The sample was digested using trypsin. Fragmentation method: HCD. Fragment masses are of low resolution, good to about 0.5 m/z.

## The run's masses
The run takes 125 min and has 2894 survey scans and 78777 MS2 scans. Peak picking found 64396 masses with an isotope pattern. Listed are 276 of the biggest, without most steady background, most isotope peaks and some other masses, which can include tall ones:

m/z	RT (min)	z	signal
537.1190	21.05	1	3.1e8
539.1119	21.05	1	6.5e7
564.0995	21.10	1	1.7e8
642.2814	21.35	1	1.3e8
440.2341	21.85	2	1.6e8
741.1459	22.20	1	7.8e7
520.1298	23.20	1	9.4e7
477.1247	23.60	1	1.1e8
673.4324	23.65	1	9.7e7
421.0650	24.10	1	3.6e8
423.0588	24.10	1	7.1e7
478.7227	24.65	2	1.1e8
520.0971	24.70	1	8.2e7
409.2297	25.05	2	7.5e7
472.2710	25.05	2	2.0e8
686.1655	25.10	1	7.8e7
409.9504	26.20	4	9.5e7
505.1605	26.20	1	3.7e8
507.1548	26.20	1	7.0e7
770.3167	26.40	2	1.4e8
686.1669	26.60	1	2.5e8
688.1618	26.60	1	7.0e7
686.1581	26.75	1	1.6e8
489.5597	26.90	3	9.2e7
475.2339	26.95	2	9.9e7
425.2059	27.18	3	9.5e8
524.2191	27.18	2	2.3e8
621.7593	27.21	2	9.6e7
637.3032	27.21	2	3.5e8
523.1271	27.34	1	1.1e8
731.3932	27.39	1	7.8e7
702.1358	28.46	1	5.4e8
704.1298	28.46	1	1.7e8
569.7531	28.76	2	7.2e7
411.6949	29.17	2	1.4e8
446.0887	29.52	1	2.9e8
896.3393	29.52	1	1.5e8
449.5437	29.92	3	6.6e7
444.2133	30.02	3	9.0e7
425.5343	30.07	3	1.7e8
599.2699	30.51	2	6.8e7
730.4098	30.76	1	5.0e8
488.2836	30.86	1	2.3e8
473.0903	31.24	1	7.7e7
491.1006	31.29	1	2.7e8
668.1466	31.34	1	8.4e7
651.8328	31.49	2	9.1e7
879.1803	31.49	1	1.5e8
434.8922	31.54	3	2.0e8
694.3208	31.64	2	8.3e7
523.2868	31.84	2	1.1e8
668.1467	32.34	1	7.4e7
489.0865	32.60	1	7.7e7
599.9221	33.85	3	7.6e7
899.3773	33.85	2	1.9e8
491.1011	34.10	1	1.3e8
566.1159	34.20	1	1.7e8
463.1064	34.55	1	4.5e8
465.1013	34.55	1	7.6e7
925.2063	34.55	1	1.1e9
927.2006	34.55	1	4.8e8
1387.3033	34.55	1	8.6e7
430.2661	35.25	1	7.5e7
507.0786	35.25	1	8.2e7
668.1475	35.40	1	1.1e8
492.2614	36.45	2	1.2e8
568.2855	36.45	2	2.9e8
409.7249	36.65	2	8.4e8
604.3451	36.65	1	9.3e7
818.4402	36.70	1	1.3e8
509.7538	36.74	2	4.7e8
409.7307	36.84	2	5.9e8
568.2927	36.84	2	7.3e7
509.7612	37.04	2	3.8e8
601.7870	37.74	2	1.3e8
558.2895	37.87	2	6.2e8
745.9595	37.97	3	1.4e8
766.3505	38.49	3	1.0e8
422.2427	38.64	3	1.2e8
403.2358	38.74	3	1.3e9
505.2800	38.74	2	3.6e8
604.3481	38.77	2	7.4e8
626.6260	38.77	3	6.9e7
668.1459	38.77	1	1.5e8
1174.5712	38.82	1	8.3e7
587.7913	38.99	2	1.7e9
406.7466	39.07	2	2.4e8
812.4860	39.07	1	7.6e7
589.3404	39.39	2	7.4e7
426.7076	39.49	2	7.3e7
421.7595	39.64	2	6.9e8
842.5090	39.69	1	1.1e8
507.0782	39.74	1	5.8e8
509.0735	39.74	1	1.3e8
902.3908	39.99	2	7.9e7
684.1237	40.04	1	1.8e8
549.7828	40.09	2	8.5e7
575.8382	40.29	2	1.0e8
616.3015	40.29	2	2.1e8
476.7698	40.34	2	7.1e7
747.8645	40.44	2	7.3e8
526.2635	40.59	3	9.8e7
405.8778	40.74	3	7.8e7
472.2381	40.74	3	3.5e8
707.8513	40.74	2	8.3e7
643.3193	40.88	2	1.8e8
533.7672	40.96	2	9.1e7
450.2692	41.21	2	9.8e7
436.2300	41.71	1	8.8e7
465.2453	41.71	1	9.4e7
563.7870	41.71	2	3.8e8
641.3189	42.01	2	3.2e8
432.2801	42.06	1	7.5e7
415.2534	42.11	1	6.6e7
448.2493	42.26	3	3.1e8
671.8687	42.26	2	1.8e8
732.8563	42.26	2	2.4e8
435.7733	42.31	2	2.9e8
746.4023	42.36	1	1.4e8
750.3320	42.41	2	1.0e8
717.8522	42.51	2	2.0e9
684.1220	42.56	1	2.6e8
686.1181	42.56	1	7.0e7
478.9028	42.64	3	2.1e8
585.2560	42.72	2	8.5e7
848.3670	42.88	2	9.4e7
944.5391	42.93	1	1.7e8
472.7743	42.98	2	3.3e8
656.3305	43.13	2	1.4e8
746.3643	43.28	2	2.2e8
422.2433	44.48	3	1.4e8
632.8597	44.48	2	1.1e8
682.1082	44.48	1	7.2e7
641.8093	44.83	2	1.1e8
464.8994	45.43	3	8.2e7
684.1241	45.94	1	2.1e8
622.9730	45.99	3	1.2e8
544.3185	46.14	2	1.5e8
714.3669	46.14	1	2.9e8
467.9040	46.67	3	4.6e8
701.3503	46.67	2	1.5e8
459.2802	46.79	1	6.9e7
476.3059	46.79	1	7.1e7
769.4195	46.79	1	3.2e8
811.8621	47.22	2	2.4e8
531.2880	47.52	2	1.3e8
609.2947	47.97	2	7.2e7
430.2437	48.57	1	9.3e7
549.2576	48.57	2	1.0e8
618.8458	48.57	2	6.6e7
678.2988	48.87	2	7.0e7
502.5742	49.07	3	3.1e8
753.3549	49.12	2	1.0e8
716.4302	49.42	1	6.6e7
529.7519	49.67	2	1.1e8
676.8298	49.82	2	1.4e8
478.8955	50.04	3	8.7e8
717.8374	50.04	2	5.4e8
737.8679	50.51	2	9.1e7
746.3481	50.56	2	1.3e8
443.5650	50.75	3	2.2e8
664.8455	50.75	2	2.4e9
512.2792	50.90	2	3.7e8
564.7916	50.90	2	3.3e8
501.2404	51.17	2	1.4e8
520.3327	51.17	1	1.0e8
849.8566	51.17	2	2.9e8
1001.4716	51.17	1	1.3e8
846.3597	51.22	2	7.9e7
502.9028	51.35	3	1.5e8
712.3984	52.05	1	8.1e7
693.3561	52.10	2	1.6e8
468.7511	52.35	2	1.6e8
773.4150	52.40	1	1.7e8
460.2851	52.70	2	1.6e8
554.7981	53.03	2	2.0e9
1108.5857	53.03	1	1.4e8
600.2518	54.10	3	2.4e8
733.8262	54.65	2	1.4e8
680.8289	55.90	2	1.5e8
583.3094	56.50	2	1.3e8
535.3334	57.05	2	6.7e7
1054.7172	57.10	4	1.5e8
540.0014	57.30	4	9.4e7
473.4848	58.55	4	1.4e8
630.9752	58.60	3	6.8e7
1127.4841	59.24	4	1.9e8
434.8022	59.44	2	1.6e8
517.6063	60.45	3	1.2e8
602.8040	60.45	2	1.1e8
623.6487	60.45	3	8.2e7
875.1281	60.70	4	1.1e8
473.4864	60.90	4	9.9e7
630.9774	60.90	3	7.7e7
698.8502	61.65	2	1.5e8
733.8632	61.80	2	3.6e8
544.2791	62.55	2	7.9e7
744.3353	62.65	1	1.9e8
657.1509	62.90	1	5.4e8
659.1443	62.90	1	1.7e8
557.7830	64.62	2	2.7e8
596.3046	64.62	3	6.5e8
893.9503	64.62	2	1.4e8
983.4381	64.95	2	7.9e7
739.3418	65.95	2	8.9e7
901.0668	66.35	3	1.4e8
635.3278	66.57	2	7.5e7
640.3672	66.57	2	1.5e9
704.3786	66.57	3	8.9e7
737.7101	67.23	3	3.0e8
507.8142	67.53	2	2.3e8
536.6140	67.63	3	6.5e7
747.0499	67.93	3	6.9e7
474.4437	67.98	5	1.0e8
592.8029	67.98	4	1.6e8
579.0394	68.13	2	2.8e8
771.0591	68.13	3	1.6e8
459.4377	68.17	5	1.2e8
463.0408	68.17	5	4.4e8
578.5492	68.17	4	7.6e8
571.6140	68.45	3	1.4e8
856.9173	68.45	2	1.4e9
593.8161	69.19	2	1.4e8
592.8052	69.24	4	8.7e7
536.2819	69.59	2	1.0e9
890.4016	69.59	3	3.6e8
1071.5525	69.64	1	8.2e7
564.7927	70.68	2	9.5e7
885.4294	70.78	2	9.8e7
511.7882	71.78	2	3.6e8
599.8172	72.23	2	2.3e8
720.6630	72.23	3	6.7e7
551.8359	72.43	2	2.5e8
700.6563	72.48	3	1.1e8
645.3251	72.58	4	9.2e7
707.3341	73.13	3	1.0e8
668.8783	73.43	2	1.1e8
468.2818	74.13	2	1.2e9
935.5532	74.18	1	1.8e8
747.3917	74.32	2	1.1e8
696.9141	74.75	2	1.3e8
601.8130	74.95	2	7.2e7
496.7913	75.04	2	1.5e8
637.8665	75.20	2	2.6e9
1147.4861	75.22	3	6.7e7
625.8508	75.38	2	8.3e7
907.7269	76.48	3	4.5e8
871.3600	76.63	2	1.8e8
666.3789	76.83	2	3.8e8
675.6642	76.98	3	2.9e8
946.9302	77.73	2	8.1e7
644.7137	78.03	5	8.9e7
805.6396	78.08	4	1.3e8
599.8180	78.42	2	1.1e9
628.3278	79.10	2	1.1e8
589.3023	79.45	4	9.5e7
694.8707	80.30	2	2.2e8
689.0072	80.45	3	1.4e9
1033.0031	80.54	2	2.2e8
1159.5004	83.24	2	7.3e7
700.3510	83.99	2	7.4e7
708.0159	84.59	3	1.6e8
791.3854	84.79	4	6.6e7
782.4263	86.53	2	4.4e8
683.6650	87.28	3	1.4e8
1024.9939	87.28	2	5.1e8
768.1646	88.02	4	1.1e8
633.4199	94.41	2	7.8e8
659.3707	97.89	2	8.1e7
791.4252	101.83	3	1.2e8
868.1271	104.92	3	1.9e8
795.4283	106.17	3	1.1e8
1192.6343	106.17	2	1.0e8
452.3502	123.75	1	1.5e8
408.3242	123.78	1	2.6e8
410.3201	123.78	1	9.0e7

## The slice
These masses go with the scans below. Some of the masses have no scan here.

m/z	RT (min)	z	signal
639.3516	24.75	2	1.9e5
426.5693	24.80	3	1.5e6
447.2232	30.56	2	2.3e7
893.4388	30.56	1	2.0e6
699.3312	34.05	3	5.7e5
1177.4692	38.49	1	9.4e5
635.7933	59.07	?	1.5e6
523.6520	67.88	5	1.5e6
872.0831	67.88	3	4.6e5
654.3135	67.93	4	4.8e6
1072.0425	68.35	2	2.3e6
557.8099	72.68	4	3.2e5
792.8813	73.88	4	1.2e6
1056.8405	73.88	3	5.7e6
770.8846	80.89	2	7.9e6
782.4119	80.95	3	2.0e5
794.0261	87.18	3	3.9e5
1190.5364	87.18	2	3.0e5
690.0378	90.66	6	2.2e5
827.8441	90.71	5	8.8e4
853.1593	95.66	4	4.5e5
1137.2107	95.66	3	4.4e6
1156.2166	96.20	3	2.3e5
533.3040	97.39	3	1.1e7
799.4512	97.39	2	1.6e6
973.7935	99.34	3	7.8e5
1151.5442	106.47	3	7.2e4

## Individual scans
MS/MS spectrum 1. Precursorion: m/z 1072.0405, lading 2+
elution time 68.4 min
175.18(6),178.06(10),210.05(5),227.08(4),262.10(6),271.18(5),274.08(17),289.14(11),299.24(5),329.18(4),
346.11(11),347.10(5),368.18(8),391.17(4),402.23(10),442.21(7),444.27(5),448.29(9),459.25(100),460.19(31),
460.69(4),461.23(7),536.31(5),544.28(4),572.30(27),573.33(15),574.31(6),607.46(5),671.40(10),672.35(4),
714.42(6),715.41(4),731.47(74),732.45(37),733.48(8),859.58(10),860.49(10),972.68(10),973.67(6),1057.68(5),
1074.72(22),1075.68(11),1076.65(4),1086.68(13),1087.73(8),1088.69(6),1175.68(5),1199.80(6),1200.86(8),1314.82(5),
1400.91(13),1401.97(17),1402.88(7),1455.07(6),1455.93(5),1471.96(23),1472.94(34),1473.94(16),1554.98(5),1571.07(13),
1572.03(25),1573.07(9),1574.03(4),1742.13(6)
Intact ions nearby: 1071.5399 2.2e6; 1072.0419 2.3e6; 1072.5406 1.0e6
Leading candidate: [+43.0058]-AC[+57.0215]QGLVASNLNLKPGEC[+57.0215]LR, 85%; something unlisted, 15%
Ions assigned: 175.18: y1, 442.21: b4-H2O, 448.29: y3, 573.33: b5, 574.31: b5 iso1, 714.42: y6-NH3, 731.47: y6, 732.45: y6 iso1, 859.58: y7, 972.68: y8, 973.67: y8 iso1, 1057.68: b10, 1086.68: y9, 1087.73: y9 iso1, 1199.80: y10, 1400.91: y12, 1471.96: y13, 1571.07: y14

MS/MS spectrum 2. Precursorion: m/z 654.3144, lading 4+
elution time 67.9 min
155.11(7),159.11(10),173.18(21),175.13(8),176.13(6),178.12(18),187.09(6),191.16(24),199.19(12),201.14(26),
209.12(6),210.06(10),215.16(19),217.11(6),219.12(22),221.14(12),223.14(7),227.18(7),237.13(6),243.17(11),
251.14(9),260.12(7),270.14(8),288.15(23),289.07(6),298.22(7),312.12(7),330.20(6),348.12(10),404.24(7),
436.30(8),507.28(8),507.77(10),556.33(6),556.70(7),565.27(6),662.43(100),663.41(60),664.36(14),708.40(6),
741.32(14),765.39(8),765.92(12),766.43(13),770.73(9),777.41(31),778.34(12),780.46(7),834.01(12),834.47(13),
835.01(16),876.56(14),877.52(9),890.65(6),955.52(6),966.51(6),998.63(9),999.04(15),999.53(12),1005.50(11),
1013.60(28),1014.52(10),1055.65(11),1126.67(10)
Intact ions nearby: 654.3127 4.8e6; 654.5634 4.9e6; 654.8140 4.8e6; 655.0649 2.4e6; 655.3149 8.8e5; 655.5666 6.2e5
Leading candidate: GTFAELSELHC[+57.0215]DKLHVDPENFR, 99%
Ions assigned: 159.11: b2, 175.13: y1, 288.15: b3-H2O, 436.30: y3, 507.28: y8++, 565.27: y4, 662.43: y5, 770.73: y19+++, 777.41: y6, 778.34: y6 iso1, 834.01: y13++, 876.56: y7, 877.52: y7 iso1, 890.65: y14++, 998.63: y16++, 1013.60: y8, 1014.52: y8 iso1, 1126.67: y9

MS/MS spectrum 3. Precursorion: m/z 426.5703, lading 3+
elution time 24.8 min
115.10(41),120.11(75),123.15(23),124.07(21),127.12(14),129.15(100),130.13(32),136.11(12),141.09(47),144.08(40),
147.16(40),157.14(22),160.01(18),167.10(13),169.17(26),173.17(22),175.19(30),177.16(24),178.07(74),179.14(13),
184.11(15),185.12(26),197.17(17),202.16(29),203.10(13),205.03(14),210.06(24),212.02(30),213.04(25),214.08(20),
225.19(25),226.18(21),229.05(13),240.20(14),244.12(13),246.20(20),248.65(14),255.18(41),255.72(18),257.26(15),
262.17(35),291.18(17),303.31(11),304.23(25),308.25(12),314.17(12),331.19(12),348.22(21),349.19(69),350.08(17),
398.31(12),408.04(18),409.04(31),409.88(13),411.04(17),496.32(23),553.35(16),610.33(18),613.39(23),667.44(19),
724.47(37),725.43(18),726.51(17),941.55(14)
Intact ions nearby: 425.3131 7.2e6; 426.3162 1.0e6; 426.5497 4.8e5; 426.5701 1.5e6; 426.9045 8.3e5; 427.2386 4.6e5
Leading candidate: KKPSIGGGGFSDK, 90%
Ions assigned: 120.11: immonium F, 129.15: y1-H2O or b2++, 147.16: y1, 175.19: y3++, 178.07: b3++, 240.20: b2-NH3, 244.12: y2-H2O, 248.65: y4++, 257.26: b2, 262.17: y2, 331.19: y3-H2O, 349.19: y3, 350.08: y3 iso1, 496.32: y4, 553.35: y5, 610.33: y6, 667.44: y7, 724.47: y8

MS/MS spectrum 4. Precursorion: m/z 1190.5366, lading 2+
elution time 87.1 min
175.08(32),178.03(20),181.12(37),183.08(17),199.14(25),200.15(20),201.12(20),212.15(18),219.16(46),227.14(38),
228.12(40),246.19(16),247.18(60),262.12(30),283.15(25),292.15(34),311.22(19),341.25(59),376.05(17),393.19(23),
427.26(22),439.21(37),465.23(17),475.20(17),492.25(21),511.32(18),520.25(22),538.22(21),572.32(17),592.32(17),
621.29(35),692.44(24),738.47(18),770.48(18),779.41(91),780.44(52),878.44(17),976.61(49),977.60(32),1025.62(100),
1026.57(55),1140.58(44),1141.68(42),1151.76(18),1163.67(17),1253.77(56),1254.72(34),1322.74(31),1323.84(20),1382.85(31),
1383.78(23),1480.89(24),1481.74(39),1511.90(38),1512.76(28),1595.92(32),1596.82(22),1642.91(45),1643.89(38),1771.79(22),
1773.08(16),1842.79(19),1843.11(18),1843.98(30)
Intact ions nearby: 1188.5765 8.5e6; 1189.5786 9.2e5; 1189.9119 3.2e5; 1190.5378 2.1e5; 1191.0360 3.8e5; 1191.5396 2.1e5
Leading candidate: VFYQAEMEELDFVSATEESR, 99%
Ions assigned: 175.08: y1, 219.16: a2, 247.18: b2, 262.12: y2, 520.25: y4, 538.22: b4, 592.32: b5-NH3, 621.29: y5, 692.44: y6, 738.47: b6, 779.41: y7, 780.44: y7 iso1, 878.44: y8, 1025.62: y9, 1026.57: y9 iso1, 1140.58: y10, 1253.77: y11, 1254.72: y11 iso1, 1382.85: y12, 1383.78: y12 iso1, 1511.90: y13, 1512.76: y13 iso1, 1642.91: y14, 1643.89: y14 iso1, 1771.79: y15, 1842.79: y16

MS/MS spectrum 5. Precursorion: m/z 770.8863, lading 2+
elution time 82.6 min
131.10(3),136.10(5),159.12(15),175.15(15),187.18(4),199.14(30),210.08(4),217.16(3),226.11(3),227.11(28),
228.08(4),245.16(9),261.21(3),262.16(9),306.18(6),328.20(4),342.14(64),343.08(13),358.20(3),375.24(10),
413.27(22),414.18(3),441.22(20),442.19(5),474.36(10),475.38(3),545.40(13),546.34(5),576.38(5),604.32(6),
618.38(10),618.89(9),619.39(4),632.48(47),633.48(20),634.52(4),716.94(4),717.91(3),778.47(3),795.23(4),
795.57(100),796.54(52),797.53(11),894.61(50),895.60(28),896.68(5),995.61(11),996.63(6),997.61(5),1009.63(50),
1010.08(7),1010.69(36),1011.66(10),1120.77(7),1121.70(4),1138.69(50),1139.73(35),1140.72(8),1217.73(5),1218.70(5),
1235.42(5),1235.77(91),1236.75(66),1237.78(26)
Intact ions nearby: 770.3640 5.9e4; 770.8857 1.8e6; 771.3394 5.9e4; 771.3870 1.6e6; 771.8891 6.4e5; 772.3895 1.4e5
Leading candidate: TGFPEDVYSAVLSR, 99%
Ions assigned: 131.10: a2, 136.10: immonium Y, 159.12: b2, 175.15: y1, 245.16: y2-NH3, 262.16: y2, 306.18: b3, 375.24: y3, 474.36: y4, 475.38: y4 iso1, 545.40: y5, 546.34: y5 iso1, 618.38: y11++, 632.48: y6, 633.48: y6 iso1, 778.47: y7-NH3, 795.57: y7, 796.54: y7 iso1, 894.61: y8, 895.60: y8 iso1, 1009.63: y9, 1120.77: y10-H2O, 1138.69: y10, 1139.73: y10 iso1, 1217.73: y11-H2O, 1218.70: y11-NH3, 1235.77: y11, 1236.75: y11 iso1

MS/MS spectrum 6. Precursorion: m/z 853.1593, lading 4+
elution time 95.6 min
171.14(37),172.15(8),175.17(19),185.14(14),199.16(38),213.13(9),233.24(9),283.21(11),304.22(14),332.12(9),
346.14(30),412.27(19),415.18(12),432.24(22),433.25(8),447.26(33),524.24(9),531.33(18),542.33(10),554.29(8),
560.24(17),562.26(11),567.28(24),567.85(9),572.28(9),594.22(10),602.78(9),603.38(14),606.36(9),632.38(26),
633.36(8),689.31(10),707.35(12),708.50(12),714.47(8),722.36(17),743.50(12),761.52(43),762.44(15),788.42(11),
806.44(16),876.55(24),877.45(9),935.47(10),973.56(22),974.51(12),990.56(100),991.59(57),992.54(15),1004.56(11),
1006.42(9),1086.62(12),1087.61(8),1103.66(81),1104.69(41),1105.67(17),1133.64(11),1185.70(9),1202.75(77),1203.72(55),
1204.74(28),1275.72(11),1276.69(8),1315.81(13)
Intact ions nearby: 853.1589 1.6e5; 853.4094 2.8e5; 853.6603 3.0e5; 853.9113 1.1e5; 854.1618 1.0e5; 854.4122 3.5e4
Leading candidate: VVFTDC[+57.0215]PGQEAALLTDDDFIVLNDETVQER, 99%
Ions assigned: 171.14: a2, 175.17: y1, 199.16: b2, 304.22: y2, 346.14: b3, 415.18: y3-NH3, 432.24: y3, 433.25: y3 iso1, 447.26: b4, 531.33: y4, 562.26: b5, 632.38: y5, 633.36: y5 iso1, 722.36: b6, 743.50: y6-H2O, 761.52: y6, 762.44: y6 iso1, 876.55: y7 or b8, 973.56: y8-NH3, 990.56: y8, 991.59: y8 iso1, 1004.56: b9, 1086.62: y9-NH3, 1087.61: y9-NH3 iso1, 1103.66: y9 or y19++, 1133.64: b10, 1185.70: y10-NH3, 1202.75: y10, 1275.72: b12, 1276.69: b12 iso1, 1315.81: y11

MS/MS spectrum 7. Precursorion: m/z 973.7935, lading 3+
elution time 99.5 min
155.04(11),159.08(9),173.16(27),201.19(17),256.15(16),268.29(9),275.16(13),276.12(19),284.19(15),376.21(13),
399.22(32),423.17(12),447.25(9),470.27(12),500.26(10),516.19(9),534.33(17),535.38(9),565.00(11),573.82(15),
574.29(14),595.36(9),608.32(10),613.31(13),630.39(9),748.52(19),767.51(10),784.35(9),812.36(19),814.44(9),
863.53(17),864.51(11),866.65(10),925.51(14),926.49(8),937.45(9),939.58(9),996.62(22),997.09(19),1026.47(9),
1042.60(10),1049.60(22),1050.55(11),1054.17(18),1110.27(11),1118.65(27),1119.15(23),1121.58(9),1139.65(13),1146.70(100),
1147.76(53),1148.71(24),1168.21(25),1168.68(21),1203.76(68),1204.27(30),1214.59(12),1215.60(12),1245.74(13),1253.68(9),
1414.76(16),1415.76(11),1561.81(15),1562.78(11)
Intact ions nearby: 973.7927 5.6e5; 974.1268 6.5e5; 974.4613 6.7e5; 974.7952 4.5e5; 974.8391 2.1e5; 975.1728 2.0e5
Leading candidate: AEGN[+0.9840]GNMHITLC[+57.0215]DFIVPWDTLSATQK, 75%; AEGNGN[+0.9840]MHITLC[+57.0215]DFIVPWDTLSATQK, 15%
The fragments leave the site open.
Ions assigned, assuming the first: 159.08: immonium W, 173.16: a2, 201.19: b2, 275.16: y2, 376.21: y3, 447.25: y4, 534.33: y5, 630.39: y6-NH3, 748.52: y7, 784.35: a8, 812.36: b8, 863.53: y8, 864.51: y8 iso1, 925.51: b9, 926.49: b9 iso1, 1026.47: b10, 1049.60: y9, 1050.55: y9 iso1, 1121.58: b11-H2O, 1139.65: b11, 1146.70: y10, 1147.76: y10 iso1, 1245.74: y11, 1414.76: b13, 1415.76: b13 iso1, 1561.81: b14, 1562.78: b14 iso1

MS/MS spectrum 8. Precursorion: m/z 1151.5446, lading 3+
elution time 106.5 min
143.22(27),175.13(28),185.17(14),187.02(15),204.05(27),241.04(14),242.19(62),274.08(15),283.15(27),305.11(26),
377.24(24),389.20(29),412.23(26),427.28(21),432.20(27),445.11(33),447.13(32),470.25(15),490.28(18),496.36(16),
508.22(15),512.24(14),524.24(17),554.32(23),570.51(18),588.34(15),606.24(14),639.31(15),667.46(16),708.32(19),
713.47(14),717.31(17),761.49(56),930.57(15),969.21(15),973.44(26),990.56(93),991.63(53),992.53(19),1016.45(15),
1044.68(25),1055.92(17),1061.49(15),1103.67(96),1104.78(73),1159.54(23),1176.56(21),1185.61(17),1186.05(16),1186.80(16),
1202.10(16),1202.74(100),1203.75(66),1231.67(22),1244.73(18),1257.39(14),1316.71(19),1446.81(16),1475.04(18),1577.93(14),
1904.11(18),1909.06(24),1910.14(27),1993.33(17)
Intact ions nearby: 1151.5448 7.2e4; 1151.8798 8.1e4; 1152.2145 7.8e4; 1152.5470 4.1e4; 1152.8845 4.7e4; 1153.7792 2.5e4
Leading candidate: [+43.0058]-VVFTDC[+57.0215]PGQEAALLTDDDFIVLNDETVQER, 35%; something unlisted, 65%
Ions assigned: 143.22: b1, 175.13: y1, 242.19: b2, 389.20: b3, 432.20: y3, 490.28: b4, 761.49: y6, 973.44: y8-NH3, 990.56: y8, 991.63: y8 iso1, 1103.67: y9, 1104.78: y9 iso1, 1159.54: b10-NH3, 1176.56: b10, 1185.61: y10-NH3, 1202.74: y10, 1577.93: y13, 1909.06: y16, 1910.14: y16 iso1

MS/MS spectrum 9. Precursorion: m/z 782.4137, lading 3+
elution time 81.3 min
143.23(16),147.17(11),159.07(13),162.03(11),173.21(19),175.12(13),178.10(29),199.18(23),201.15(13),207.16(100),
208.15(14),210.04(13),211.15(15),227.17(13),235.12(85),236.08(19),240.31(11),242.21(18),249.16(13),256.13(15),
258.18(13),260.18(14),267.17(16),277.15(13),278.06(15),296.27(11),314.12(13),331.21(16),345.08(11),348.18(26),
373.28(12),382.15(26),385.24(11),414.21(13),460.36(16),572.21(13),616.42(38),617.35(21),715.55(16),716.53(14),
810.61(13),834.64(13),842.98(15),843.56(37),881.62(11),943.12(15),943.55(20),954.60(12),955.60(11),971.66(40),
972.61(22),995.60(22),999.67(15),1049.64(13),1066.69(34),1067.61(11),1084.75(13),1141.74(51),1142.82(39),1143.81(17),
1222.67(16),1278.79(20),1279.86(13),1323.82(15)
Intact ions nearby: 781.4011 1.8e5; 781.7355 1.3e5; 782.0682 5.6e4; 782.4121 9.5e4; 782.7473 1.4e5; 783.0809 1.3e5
Leading candidate: SFLLSIYNEHGIQQVGVEVGR, 99%
Ions assigned: 175.12: y1, 207.16: a2, 235.12: b2, 331.21: y3, 348.18: b3, 460.36: y4, 616.42: y6, 715.55: y7, 842.98: y15++, 843.56: y8, 943.12: y17++, 954.60: y9-NH3, 971.66: y9, 972.61: y9 iso1, 1049.64: b9-H2O, 1084.75: y10, 1141.74: y11, 1142.82: y11 iso1, 1278.79: y12, 1279.86: y12 iso1

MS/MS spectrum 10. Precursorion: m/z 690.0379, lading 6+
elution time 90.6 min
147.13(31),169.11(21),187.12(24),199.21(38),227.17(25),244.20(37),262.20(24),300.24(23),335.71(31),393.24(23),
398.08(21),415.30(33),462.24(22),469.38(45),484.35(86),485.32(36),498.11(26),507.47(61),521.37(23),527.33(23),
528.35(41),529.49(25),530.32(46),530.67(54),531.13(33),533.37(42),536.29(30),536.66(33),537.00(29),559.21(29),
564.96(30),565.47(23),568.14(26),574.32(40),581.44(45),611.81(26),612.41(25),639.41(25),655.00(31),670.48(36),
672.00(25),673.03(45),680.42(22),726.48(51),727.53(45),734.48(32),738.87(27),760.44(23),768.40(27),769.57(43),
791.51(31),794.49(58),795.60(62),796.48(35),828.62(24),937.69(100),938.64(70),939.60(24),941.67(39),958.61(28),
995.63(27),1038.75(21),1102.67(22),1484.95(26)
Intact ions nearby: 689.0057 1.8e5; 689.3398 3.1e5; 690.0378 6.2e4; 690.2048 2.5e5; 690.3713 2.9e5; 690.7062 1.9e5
Leading candidate: LRVDPVNFKLLSHSLLVTLAC[+57.0215]HHPSDFTPAVHASLDK, 99%
Ions assigned: 147.13: y1, 262.20: y2, 398.08: b7++, 462.24: y4, 469.38: y9++, 484.35: b4, 485.32: b4 iso1, 533.37: y5, 581.44: b5, 670.48: y6, 680.42: b6, 760.44: b13++, 769.57: y7, 794.49: b7, 937.69: y9, 938.64: y9 iso1, 941.67: b8, 995.63: y18++, 1038.75: y10, 1102.67: y20++, 1484.95: y14

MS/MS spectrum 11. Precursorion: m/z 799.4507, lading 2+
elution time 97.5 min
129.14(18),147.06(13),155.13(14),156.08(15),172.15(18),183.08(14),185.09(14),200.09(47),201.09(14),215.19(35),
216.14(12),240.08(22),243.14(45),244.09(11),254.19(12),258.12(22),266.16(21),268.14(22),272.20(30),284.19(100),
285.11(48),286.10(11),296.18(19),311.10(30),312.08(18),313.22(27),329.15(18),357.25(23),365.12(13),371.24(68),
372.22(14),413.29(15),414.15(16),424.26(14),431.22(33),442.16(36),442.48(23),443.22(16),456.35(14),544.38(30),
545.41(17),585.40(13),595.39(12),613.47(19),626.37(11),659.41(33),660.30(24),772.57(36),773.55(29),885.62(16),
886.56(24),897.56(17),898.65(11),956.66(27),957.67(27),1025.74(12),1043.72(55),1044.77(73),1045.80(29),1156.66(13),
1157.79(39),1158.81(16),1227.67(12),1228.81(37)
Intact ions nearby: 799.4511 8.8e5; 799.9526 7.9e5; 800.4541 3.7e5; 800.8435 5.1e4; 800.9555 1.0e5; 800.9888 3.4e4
Leading candidate: LEQAISALIDLFHK, 99%
Ions assigned: 129.14: y1-H2O, 147.06: y1, 215.19: a2, 243.14: b2, 266.16: y2-H2O, 284.19: y2, 371.24: b3, 372.22: b3 iso1, 413.29: y3-H2O, 424.26: b4-H2O, 431.22: y3, 442.16: b4, 544.38: y4, 659.41: y5, 772.57: y6, 885.62: y7, 956.66: y8, 1043.72: y9, 1156.66: y10, 1227.67: y11

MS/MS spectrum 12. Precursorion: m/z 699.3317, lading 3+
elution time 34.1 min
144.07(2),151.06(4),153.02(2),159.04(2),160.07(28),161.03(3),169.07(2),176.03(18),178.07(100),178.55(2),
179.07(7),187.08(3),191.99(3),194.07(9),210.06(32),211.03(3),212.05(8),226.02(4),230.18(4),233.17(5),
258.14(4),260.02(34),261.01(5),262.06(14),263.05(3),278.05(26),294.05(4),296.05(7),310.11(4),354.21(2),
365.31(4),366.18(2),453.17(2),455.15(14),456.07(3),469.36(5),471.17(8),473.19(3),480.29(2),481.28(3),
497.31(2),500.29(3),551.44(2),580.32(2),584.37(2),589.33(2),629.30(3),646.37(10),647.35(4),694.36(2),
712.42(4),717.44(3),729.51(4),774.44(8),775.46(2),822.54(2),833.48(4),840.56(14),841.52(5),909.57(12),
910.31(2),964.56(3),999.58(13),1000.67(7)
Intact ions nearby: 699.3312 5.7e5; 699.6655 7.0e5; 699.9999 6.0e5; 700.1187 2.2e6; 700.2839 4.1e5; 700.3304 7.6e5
Leading candidate: FLVHSQQPC[+57.0215]PQGAPNC[+57.0215]QK, 99%
Ions assigned: 497.31: b4, 500.29: y9++, 580.32: y10++, 584.37: b5, 646.37: y5, 647.35: y5 iso1, 712.42: b6, 717.44: y6, 774.44: y7, 775.46: y7 iso1, 840.56: b7, 841.52: b7 iso1, 909.57: a8 or y16-H2O++, 999.58: y9, 1000.67: y9 iso1

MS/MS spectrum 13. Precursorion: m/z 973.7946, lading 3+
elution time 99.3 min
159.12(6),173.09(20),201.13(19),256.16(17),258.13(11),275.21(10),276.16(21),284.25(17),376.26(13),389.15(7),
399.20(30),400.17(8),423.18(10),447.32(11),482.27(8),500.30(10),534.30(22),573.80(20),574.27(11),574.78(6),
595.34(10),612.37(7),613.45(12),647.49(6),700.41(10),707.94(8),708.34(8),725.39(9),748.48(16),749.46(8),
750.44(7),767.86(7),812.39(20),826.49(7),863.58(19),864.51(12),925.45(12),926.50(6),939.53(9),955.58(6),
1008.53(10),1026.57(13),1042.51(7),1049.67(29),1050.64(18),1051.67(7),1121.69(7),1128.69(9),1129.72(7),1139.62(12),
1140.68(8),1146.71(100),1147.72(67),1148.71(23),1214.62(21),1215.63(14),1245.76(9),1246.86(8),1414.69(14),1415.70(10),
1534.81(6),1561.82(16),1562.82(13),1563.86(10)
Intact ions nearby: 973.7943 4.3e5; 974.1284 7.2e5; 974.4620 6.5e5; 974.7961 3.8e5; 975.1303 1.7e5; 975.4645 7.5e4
Leading candidate: AEGN[+0.9840]GNMHITLC[+57.0215]DFIVPWDTLSATQK, 80%; AEGNGN[+0.9840]MHITLC[+57.0215]DFIVPWDTLSATQK, 15%
The fragments leave the site open.
Ions assigned, assuming the first: 159.12: immonium W, 201.13: b2, 258.13: b3, 275.21: y2, 376.26: y3, 447.32: y4, 534.30: y5, 573.80: y10++, 647.49: y6, 707.94: b13++, 748.48: y7, 749.46: y7 iso1, 812.39: b8, 863.58: y8, 864.51: y8 iso1, 925.45: b9, 926.50: b9 iso1, 1008.53: b10-H2O, 1026.57: b10, 1049.67: y9, 1050.64: y9 iso1, 1121.69: b11-H2O, 1128.69: y10-H2O or b20-NH3++, 1139.62: b11, 1140.68: b11 iso1, 1146.71: y10, 1147.72: y10 iso1, 1245.76: y11, 1246.86: y11 iso1, 1414.69: b13, 1415.70: b13 iso1, 1561.82: b14, 1562.82: b14 iso1

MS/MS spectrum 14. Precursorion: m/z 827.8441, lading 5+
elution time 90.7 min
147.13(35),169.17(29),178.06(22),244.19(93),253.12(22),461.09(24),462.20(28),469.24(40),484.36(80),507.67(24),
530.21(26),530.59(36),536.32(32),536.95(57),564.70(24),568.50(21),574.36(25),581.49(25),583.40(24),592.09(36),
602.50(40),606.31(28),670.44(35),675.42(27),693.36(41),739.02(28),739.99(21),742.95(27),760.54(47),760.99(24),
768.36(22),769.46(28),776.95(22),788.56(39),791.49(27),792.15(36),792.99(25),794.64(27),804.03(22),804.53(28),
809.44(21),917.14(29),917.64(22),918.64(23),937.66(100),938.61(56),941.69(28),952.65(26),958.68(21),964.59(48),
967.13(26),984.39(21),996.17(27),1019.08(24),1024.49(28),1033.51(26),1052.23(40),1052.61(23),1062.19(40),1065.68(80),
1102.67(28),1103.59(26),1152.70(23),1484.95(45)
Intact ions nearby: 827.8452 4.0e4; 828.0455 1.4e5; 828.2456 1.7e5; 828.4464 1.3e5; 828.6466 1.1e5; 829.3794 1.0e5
Same neutral mass as scan 10, in a different charge state and at about the same time. Shared peaks include scan 10's y1, y4, y6, y7, y9, y9++, y14 and y20++.
Leading candidate: LRVDPVNFKLLSHSLLVTLAC[+57.0215]HHPSDFTPAVHASLDK, 99%
Ions assigned: 147.13: y1, 462.20: y4, 469.24: y9++, 484.36: b4, 581.49: b5, 592.09: b10++, 670.44: y6, 742.95: y14++, 760.54: b13++, 769.46: y7, 794.64: b7, 804.03: b14++, 917.14: b16++ or b24+++, 918.64: y25+++, 937.66: y9, 938.61: y9 iso1, 941.69: b8, 984.39: b26+++, 1033.51: b27+++, 1052.23: y19++, 1065.68: y29+++, 1102.67: y20++, 1484.95: y14

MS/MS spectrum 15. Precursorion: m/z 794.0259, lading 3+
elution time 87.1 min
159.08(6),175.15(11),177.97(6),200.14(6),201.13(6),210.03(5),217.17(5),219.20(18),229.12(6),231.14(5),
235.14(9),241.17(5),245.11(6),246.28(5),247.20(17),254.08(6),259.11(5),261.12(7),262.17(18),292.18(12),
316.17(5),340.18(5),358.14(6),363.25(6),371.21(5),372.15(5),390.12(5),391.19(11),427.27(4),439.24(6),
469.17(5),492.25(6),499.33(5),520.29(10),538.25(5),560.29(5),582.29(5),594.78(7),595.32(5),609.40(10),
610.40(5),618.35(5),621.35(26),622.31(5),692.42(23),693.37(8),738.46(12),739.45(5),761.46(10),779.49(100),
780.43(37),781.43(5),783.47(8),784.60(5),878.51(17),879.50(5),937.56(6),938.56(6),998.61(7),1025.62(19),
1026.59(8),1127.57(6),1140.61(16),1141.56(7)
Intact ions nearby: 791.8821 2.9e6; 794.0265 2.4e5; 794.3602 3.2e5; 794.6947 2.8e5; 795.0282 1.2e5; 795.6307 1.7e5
The same neutral mass as scan 4, at another charge and at about the same time. Shared peaks include scan 4's y2, y4, y5, y6, y7, y8, y9 and y10.
Leading candidate: VFYQAEMEELDFVSATEESR, 99%
Ions assigned: 175.15: y1, 219.20: a2, 247.20: b2, 262.17: y2, 391.19: y3, 520.29: y4, 609.40: b5, 621.35: y5, 622.31: y5 iso1, 692.42: y6, 693.37: y6 iso1, 738.46: b6, 739.45: b6 iso1, 761.46: y7-H2O, 779.49: y7, 780.43: y7 iso1, 878.51: y8, 879.50: y8 iso1, 998.61: b8, 1025.62: y9, 1026.59: y9 iso1, 1127.57: b9, 1140.61: y10, 1141.56: y10 iso1

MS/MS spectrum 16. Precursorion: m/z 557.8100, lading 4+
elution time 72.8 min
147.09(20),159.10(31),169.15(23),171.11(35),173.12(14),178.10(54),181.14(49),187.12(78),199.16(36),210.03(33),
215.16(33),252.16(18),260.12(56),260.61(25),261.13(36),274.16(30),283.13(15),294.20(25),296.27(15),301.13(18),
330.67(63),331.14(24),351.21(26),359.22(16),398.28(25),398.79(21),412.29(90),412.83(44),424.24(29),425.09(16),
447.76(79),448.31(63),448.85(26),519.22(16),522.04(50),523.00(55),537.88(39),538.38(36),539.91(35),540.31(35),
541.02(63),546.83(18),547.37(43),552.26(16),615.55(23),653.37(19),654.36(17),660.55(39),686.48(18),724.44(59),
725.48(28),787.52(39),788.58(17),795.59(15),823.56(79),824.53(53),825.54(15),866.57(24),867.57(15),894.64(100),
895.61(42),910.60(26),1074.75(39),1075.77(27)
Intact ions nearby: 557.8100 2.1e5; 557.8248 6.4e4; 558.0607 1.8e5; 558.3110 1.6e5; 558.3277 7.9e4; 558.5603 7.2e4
Leading candidate: [+57.0215]-RHPVLYAPTILSVATQYNK, 50%; RH[+57.0215]PVLYAPTILSVATQYNK, 25%; something unlisted, 25%
The fragments leave the site open.
Ions assigned, assuming the first: 147.09: y1, 274.16: b4++, 331.14: b5++, 351.21: b2, 412.29: b6++ or y7++, 424.24: y3, 447.76: b7++, 448.31: b3, 546.83: b9++, 547.37: b4, 552.26: y4, 653.37: y5, 660.55: b5, 724.44: y6, 725.48: y6 iso1, 795.59: a6, 823.56: y7 or b6, 866.57: a7, 894.64: b7, 895.61: b7 iso1, 910.60: y8

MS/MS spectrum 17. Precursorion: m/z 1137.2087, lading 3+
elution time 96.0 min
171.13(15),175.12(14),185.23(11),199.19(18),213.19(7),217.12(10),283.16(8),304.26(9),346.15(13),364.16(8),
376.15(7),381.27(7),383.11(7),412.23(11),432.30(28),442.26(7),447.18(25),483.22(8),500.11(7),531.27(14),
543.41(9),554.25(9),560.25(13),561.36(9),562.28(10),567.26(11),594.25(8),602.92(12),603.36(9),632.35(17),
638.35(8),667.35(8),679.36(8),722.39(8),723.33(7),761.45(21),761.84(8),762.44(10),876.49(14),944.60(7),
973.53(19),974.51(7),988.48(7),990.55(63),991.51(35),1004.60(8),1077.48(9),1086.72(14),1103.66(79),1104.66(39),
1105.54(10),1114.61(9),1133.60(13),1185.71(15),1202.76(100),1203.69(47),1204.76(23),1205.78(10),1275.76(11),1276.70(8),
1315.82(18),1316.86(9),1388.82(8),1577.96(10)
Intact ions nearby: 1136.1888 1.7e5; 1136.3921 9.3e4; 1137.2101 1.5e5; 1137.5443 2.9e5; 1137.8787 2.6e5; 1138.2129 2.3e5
Same neutral mass as scan 6, at another charge and at about the same time. Shared peaks include that scan's y2, y3, y4, y5, y6, y8, y10 and y11.
Leading candidate: VVFTDC[+57.0215]PGQEAALLTDDDFIVLNDETVQER, 99%
Ions assigned: 171.13: a2, 175.12: y1, 199.19: b2, 304.26: y2, 346.15: b3, 381.27: y6++, 432.30: y3, 447.18: b4, 531.27: y4, 562.28: b5, 602.92: b11++, 632.35: y5, 638.35: b12++, 722.39: b6, 761.45: y6, 876.49: y7 or b8, 973.53: y8-NH3, 990.55: y8, 991.51: y8 iso1, 1004.60: b9, 1086.72: y9-NH3, 1103.66: y9 or y19++, 1133.60: b10, 1185.71: y10-NH3, 1202.76: y10, 1275.76: b12, 1276.70: b12 iso1, 1315.82: y11, 1316.86: y11 iso1, 1388.82: b13, 1577.96: y13

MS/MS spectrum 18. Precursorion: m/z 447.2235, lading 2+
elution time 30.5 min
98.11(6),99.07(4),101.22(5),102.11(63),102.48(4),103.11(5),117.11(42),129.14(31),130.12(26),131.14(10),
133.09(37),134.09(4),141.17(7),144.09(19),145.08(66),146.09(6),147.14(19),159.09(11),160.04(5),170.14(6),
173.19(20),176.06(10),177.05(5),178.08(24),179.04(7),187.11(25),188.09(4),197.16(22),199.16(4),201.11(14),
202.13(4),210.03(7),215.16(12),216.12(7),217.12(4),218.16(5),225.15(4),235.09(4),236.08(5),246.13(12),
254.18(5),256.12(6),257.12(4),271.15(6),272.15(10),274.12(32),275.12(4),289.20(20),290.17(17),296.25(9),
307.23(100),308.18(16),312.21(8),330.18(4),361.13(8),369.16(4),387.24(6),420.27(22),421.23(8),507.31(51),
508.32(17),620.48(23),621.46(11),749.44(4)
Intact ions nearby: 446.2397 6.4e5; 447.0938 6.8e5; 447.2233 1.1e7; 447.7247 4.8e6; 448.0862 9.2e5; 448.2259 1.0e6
Leading candidate: SGEISLC[+57.0215]K, 99%
Ions assigned: 117.11: a2, 129.14: y1-H2O, 145.08: b2, 147.14: y1, 246.13: a3, 254.18: y4++, 256.12: b3-H2O, 274.12: b3, 289.20: y2-H2O, 307.23: y2, 369.16: b4-H2O, 387.24: b4, 420.27: y3, 421.23: y3 iso1, 507.31: y4, 508.32: y4 iso1, 620.48: y5, 621.46: y5 iso1, 749.44: y6

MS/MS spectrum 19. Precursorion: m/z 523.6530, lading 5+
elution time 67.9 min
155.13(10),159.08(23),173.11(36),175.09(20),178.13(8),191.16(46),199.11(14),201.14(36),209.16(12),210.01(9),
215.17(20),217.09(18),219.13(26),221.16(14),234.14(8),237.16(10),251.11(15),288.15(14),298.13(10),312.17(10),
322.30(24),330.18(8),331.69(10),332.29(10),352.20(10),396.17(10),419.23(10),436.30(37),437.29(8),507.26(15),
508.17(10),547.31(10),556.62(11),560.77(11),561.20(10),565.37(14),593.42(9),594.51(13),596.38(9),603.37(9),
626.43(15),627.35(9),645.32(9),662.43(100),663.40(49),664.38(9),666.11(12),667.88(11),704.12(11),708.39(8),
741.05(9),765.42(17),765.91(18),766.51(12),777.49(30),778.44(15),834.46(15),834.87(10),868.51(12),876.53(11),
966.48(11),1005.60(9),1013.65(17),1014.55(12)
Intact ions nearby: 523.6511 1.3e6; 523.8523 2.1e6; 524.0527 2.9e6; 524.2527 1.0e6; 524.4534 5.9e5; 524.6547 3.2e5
The same neutral mass as scan 2, in a different charge state and at about the same time. Shared peaks include that scan's b2, y1, y3, y4, y5, y6, y7 and y8.
Leading candidate: GTFAELSELHC[+57.0215]DKLHVDPENFR, 99%
Ions assigned: 159.08: b2, 175.09: y1, 322.30: y2, 436.30: y3, 437.29: y3 iso1, 565.37: y4, 662.43: y5, 663.40: y5 iso1, 765.42: y12++ or b20+++, 777.49: y6, 778.44: y6 iso1, 876.53: y7, 1013.65: y8, 1014.55: y8 iso1

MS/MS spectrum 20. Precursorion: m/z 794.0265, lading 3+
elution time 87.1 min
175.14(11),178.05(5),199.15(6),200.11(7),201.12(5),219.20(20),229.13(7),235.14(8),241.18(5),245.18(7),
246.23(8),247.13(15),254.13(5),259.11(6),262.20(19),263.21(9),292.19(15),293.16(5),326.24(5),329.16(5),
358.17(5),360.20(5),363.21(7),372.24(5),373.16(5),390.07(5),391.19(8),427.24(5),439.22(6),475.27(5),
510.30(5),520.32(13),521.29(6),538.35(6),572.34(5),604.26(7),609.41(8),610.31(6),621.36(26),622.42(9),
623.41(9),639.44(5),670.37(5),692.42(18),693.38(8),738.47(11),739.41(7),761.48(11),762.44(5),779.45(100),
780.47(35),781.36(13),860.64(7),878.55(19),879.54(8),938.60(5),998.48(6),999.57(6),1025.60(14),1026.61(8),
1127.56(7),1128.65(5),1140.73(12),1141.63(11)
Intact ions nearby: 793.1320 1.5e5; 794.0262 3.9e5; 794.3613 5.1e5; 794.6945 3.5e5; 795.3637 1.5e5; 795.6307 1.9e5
The same neutral mass as scan 4, in a different charge state and at about the same time. Shared peaks include that scan's y2, y4, y5, y6, y7, y8, y9 and y10.
Leading candidate: VFYQAEMEELDFVSATEESR, 99%
Ions assigned: 175.14: y1, 219.20: a2, 229.13: b2-H2O, 245.18: y2-NH3, 247.13: b2, 262.20: y2, 391.19: y3, 520.32: y4, 538.35: b4, 609.41: b5, 621.36: y5, 622.42: y5 iso1, 692.42: y6, 693.38: y6 iso1, 738.47: b6, 761.48: y7-H2O, 779.45: y7, 780.47: y7 iso1, 878.55: y8, 879.54: y8 iso1, 998.48: b8, 1025.60: y9, 1026.61: y9 iso1, 1127.56: b9, 1128.65: b9 iso1, 1140.73: y10, 1141.63: y10 iso1

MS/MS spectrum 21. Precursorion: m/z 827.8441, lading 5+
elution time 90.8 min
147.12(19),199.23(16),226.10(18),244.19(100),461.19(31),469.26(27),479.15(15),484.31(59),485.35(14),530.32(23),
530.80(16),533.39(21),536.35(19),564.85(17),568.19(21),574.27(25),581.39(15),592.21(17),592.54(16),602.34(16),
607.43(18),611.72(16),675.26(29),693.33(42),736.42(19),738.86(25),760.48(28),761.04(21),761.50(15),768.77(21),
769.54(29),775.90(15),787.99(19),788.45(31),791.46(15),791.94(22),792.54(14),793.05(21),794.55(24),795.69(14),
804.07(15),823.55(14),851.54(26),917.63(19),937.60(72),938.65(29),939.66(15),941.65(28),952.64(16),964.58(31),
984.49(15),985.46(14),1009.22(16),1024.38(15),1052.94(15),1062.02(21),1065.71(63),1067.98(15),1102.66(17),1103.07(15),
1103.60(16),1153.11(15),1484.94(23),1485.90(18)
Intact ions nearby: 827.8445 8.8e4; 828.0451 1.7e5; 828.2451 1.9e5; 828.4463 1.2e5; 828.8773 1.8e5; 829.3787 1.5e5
Same precursor as scan 14 and at about the same time. Shared peaks include that scan's b13++, b14++, y1, y7, y9, y14, y20++ and y29+++.
Leading candidate: LRVDPVNFKLLSHSLLVTLAC[+57.0215]HHPSDFTPAVHASLDK, 99%
Ions assigned: 147.12: y1, 244.19: y2-H2O, 484.31: b4, 485.35: b4 iso1, 533.39: y5, 581.39: b5, 592.21: b10++, 760.48: b13++, 768.77: y21+++, 769.54: y7, 794.55: b7, 795.69: b7 iso1, 804.07: b14++, 823.55: y8-NH3, 937.60: y9, 938.65: y9 iso1, 941.65: b8, 1065.71: y29+++, 1102.66: y20++, 1484.94: y14, 1485.90: y14 iso1

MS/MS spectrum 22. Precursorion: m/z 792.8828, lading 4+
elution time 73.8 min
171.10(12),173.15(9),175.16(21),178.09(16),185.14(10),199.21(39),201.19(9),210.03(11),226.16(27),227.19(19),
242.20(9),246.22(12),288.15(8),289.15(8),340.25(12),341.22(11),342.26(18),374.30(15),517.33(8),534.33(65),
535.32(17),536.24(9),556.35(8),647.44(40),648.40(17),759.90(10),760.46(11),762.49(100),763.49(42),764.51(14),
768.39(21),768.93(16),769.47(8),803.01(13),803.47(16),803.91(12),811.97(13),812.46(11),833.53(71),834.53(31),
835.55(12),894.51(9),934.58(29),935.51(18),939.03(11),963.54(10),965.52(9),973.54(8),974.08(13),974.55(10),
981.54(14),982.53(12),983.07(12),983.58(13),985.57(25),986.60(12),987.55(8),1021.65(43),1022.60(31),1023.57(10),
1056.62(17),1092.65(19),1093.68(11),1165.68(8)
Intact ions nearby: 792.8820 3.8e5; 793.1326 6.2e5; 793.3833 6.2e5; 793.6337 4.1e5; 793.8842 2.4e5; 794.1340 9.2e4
Leading candidate: LLDPQNTNSPLTHGC[+57.0215]LDSLASTADIC[+57.0215]QAR, 99%
Ions assigned: 175.16: y1, 199.21: a2, 246.22: y2, 342.26: b3, 374.30: y3, 517.33: y4-NH3, 534.33: y4, 535.32: y4 iso1, 647.44: y5, 648.40: y5 iso1, 762.49: y6, 763.49: y6 iso1, 833.53: y7, 834.53: y7 iso1, 934.58: y8, 935.51: y8 iso1, 939.03: b17++, 965.52: b9-H2O, 973.54: b18-H2O++, 983.58: b9, 1021.65: y9, 1022.60: y9 iso1, 1092.65: y10, 1165.68: a11

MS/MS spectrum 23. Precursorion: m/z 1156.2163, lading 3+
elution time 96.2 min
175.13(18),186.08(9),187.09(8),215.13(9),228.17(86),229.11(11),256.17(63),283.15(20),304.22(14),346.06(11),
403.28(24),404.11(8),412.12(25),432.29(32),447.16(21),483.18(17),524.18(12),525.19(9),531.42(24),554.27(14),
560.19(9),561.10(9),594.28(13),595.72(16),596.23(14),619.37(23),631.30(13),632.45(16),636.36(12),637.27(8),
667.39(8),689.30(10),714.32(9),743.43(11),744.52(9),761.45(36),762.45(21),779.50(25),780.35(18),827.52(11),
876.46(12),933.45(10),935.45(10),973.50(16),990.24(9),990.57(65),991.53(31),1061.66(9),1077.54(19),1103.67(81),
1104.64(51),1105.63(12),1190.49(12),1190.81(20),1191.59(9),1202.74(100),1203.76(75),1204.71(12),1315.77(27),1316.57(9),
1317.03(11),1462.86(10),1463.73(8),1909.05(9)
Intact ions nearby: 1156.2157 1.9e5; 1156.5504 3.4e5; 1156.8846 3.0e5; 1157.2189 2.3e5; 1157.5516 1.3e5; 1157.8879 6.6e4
Against scan 6, the neutral mass is about 57.02 Da heavier. The peaks in common include that scan's y2, y3, y4, y5, y6, y8, y10 and y11. Shifted by that mass: that scan's b2 to 256.17, b3 to 403.28, b5 to 619.37, b6 to 779.50, b9 to 1061.66.
Leading candidate: [+57.0215]-VVFTDC[+57.0215]PGQEAALLTDDDFIVLNDETVQER, 60%; something unlisted, 40%
Ions assigned: 175.13: y1, 228.17: a2, 256.17: b2, 304.22: y2, 403.28: b3, 404.11: b3 iso1, 432.29: y3, 531.42: y4, 619.37: b5, 632.45: y5, 743.43: y6-H2O, 761.45: y6, 762.45: y6 iso1, 779.50: b6, 876.46: y7 or b7, 933.45: b8, 973.50: y8-NH3, 990.57: y8, 991.53: y8 iso1, 1061.66: b9, 1103.67: y9 or y19++, 1190.81: b10, 1202.74: y10, 1315.77: y11, 1316.57: y11 iso1, 1462.86: y12, 1463.73: y12 iso1, 1909.05: y16

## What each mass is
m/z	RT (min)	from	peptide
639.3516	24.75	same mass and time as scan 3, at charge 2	KKPSIGGGGFSDK
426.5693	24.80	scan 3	KKPSIGGGGFSDK
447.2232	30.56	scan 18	SGEISLC[+57.0215]K
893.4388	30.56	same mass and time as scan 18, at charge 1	SGEISLC[+57.0215]K
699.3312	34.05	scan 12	FLVHSQQPC[+57.0215]PQGAPNC[+57.0215]QK
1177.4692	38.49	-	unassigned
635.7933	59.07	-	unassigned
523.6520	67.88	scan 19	GTFAELSELHC[+57.0215]DKLHVDPENFR
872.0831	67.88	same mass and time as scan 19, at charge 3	GTFAELSELHC[+57.0215]DKLHVDPENFR
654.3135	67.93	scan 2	GTFAELSELHC[+57.0215]DKLHVDPENFR
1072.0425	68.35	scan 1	[+43.0058]-AC[+57.0215]QGLVASNLNLKPGEC[+57.0215]LR
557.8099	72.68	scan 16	[+57.0215]-RHPVLYAPTILSVATQYNK (only a guess)
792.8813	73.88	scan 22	LLDPQNTNSPLTHGC[+57.0215]LDSLASTADIC[+57.0215]QAR
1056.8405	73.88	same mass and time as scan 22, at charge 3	LLDPQNTNSPLTHGC[+57.0215]LDSLASTADIC[+57.0215]QAR
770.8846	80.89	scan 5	TGFPEDVYSAVLSR
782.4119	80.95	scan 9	SFLLSIYNEHGIQQVGVEVGR
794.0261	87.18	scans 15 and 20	VFYQAEMEELDFVSATEESR
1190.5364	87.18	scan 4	VFYQAEMEELDFVSATEESR
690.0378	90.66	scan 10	LRVDPVNFKLLSHSLLVTLAC[+57.0215]HHPSDFTPAVHASLDK
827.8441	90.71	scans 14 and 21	LRVDPVNFKLLSHSLLVTLAC[+57.0215]HHPSDFTPAVHASLDK
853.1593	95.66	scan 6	VVFTDC[+57.0215]PGQEAALLTDDDFIVLNDETVQER
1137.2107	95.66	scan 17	VVFTDC[+57.0215]PGQEAALLTDDDFIVLNDETVQER
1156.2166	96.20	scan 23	[+57.0215]-VVFTDC[+57.0215]PGQEAALLTDDDFIVLNDETVQER (uncertain)
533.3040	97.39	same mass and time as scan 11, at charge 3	LEQAISALIDLFHK
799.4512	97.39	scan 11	LEQAISALIDLFHK
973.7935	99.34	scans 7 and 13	AEGN[+0.9840]GNMHITLC[+57.0215]DFIVPWDTLSATQK (site uncertain)
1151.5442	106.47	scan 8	[+43.0058]-VVFTDC[+57.0215]PGQEAALLTDDDFIVLNDETVQER (only a guess)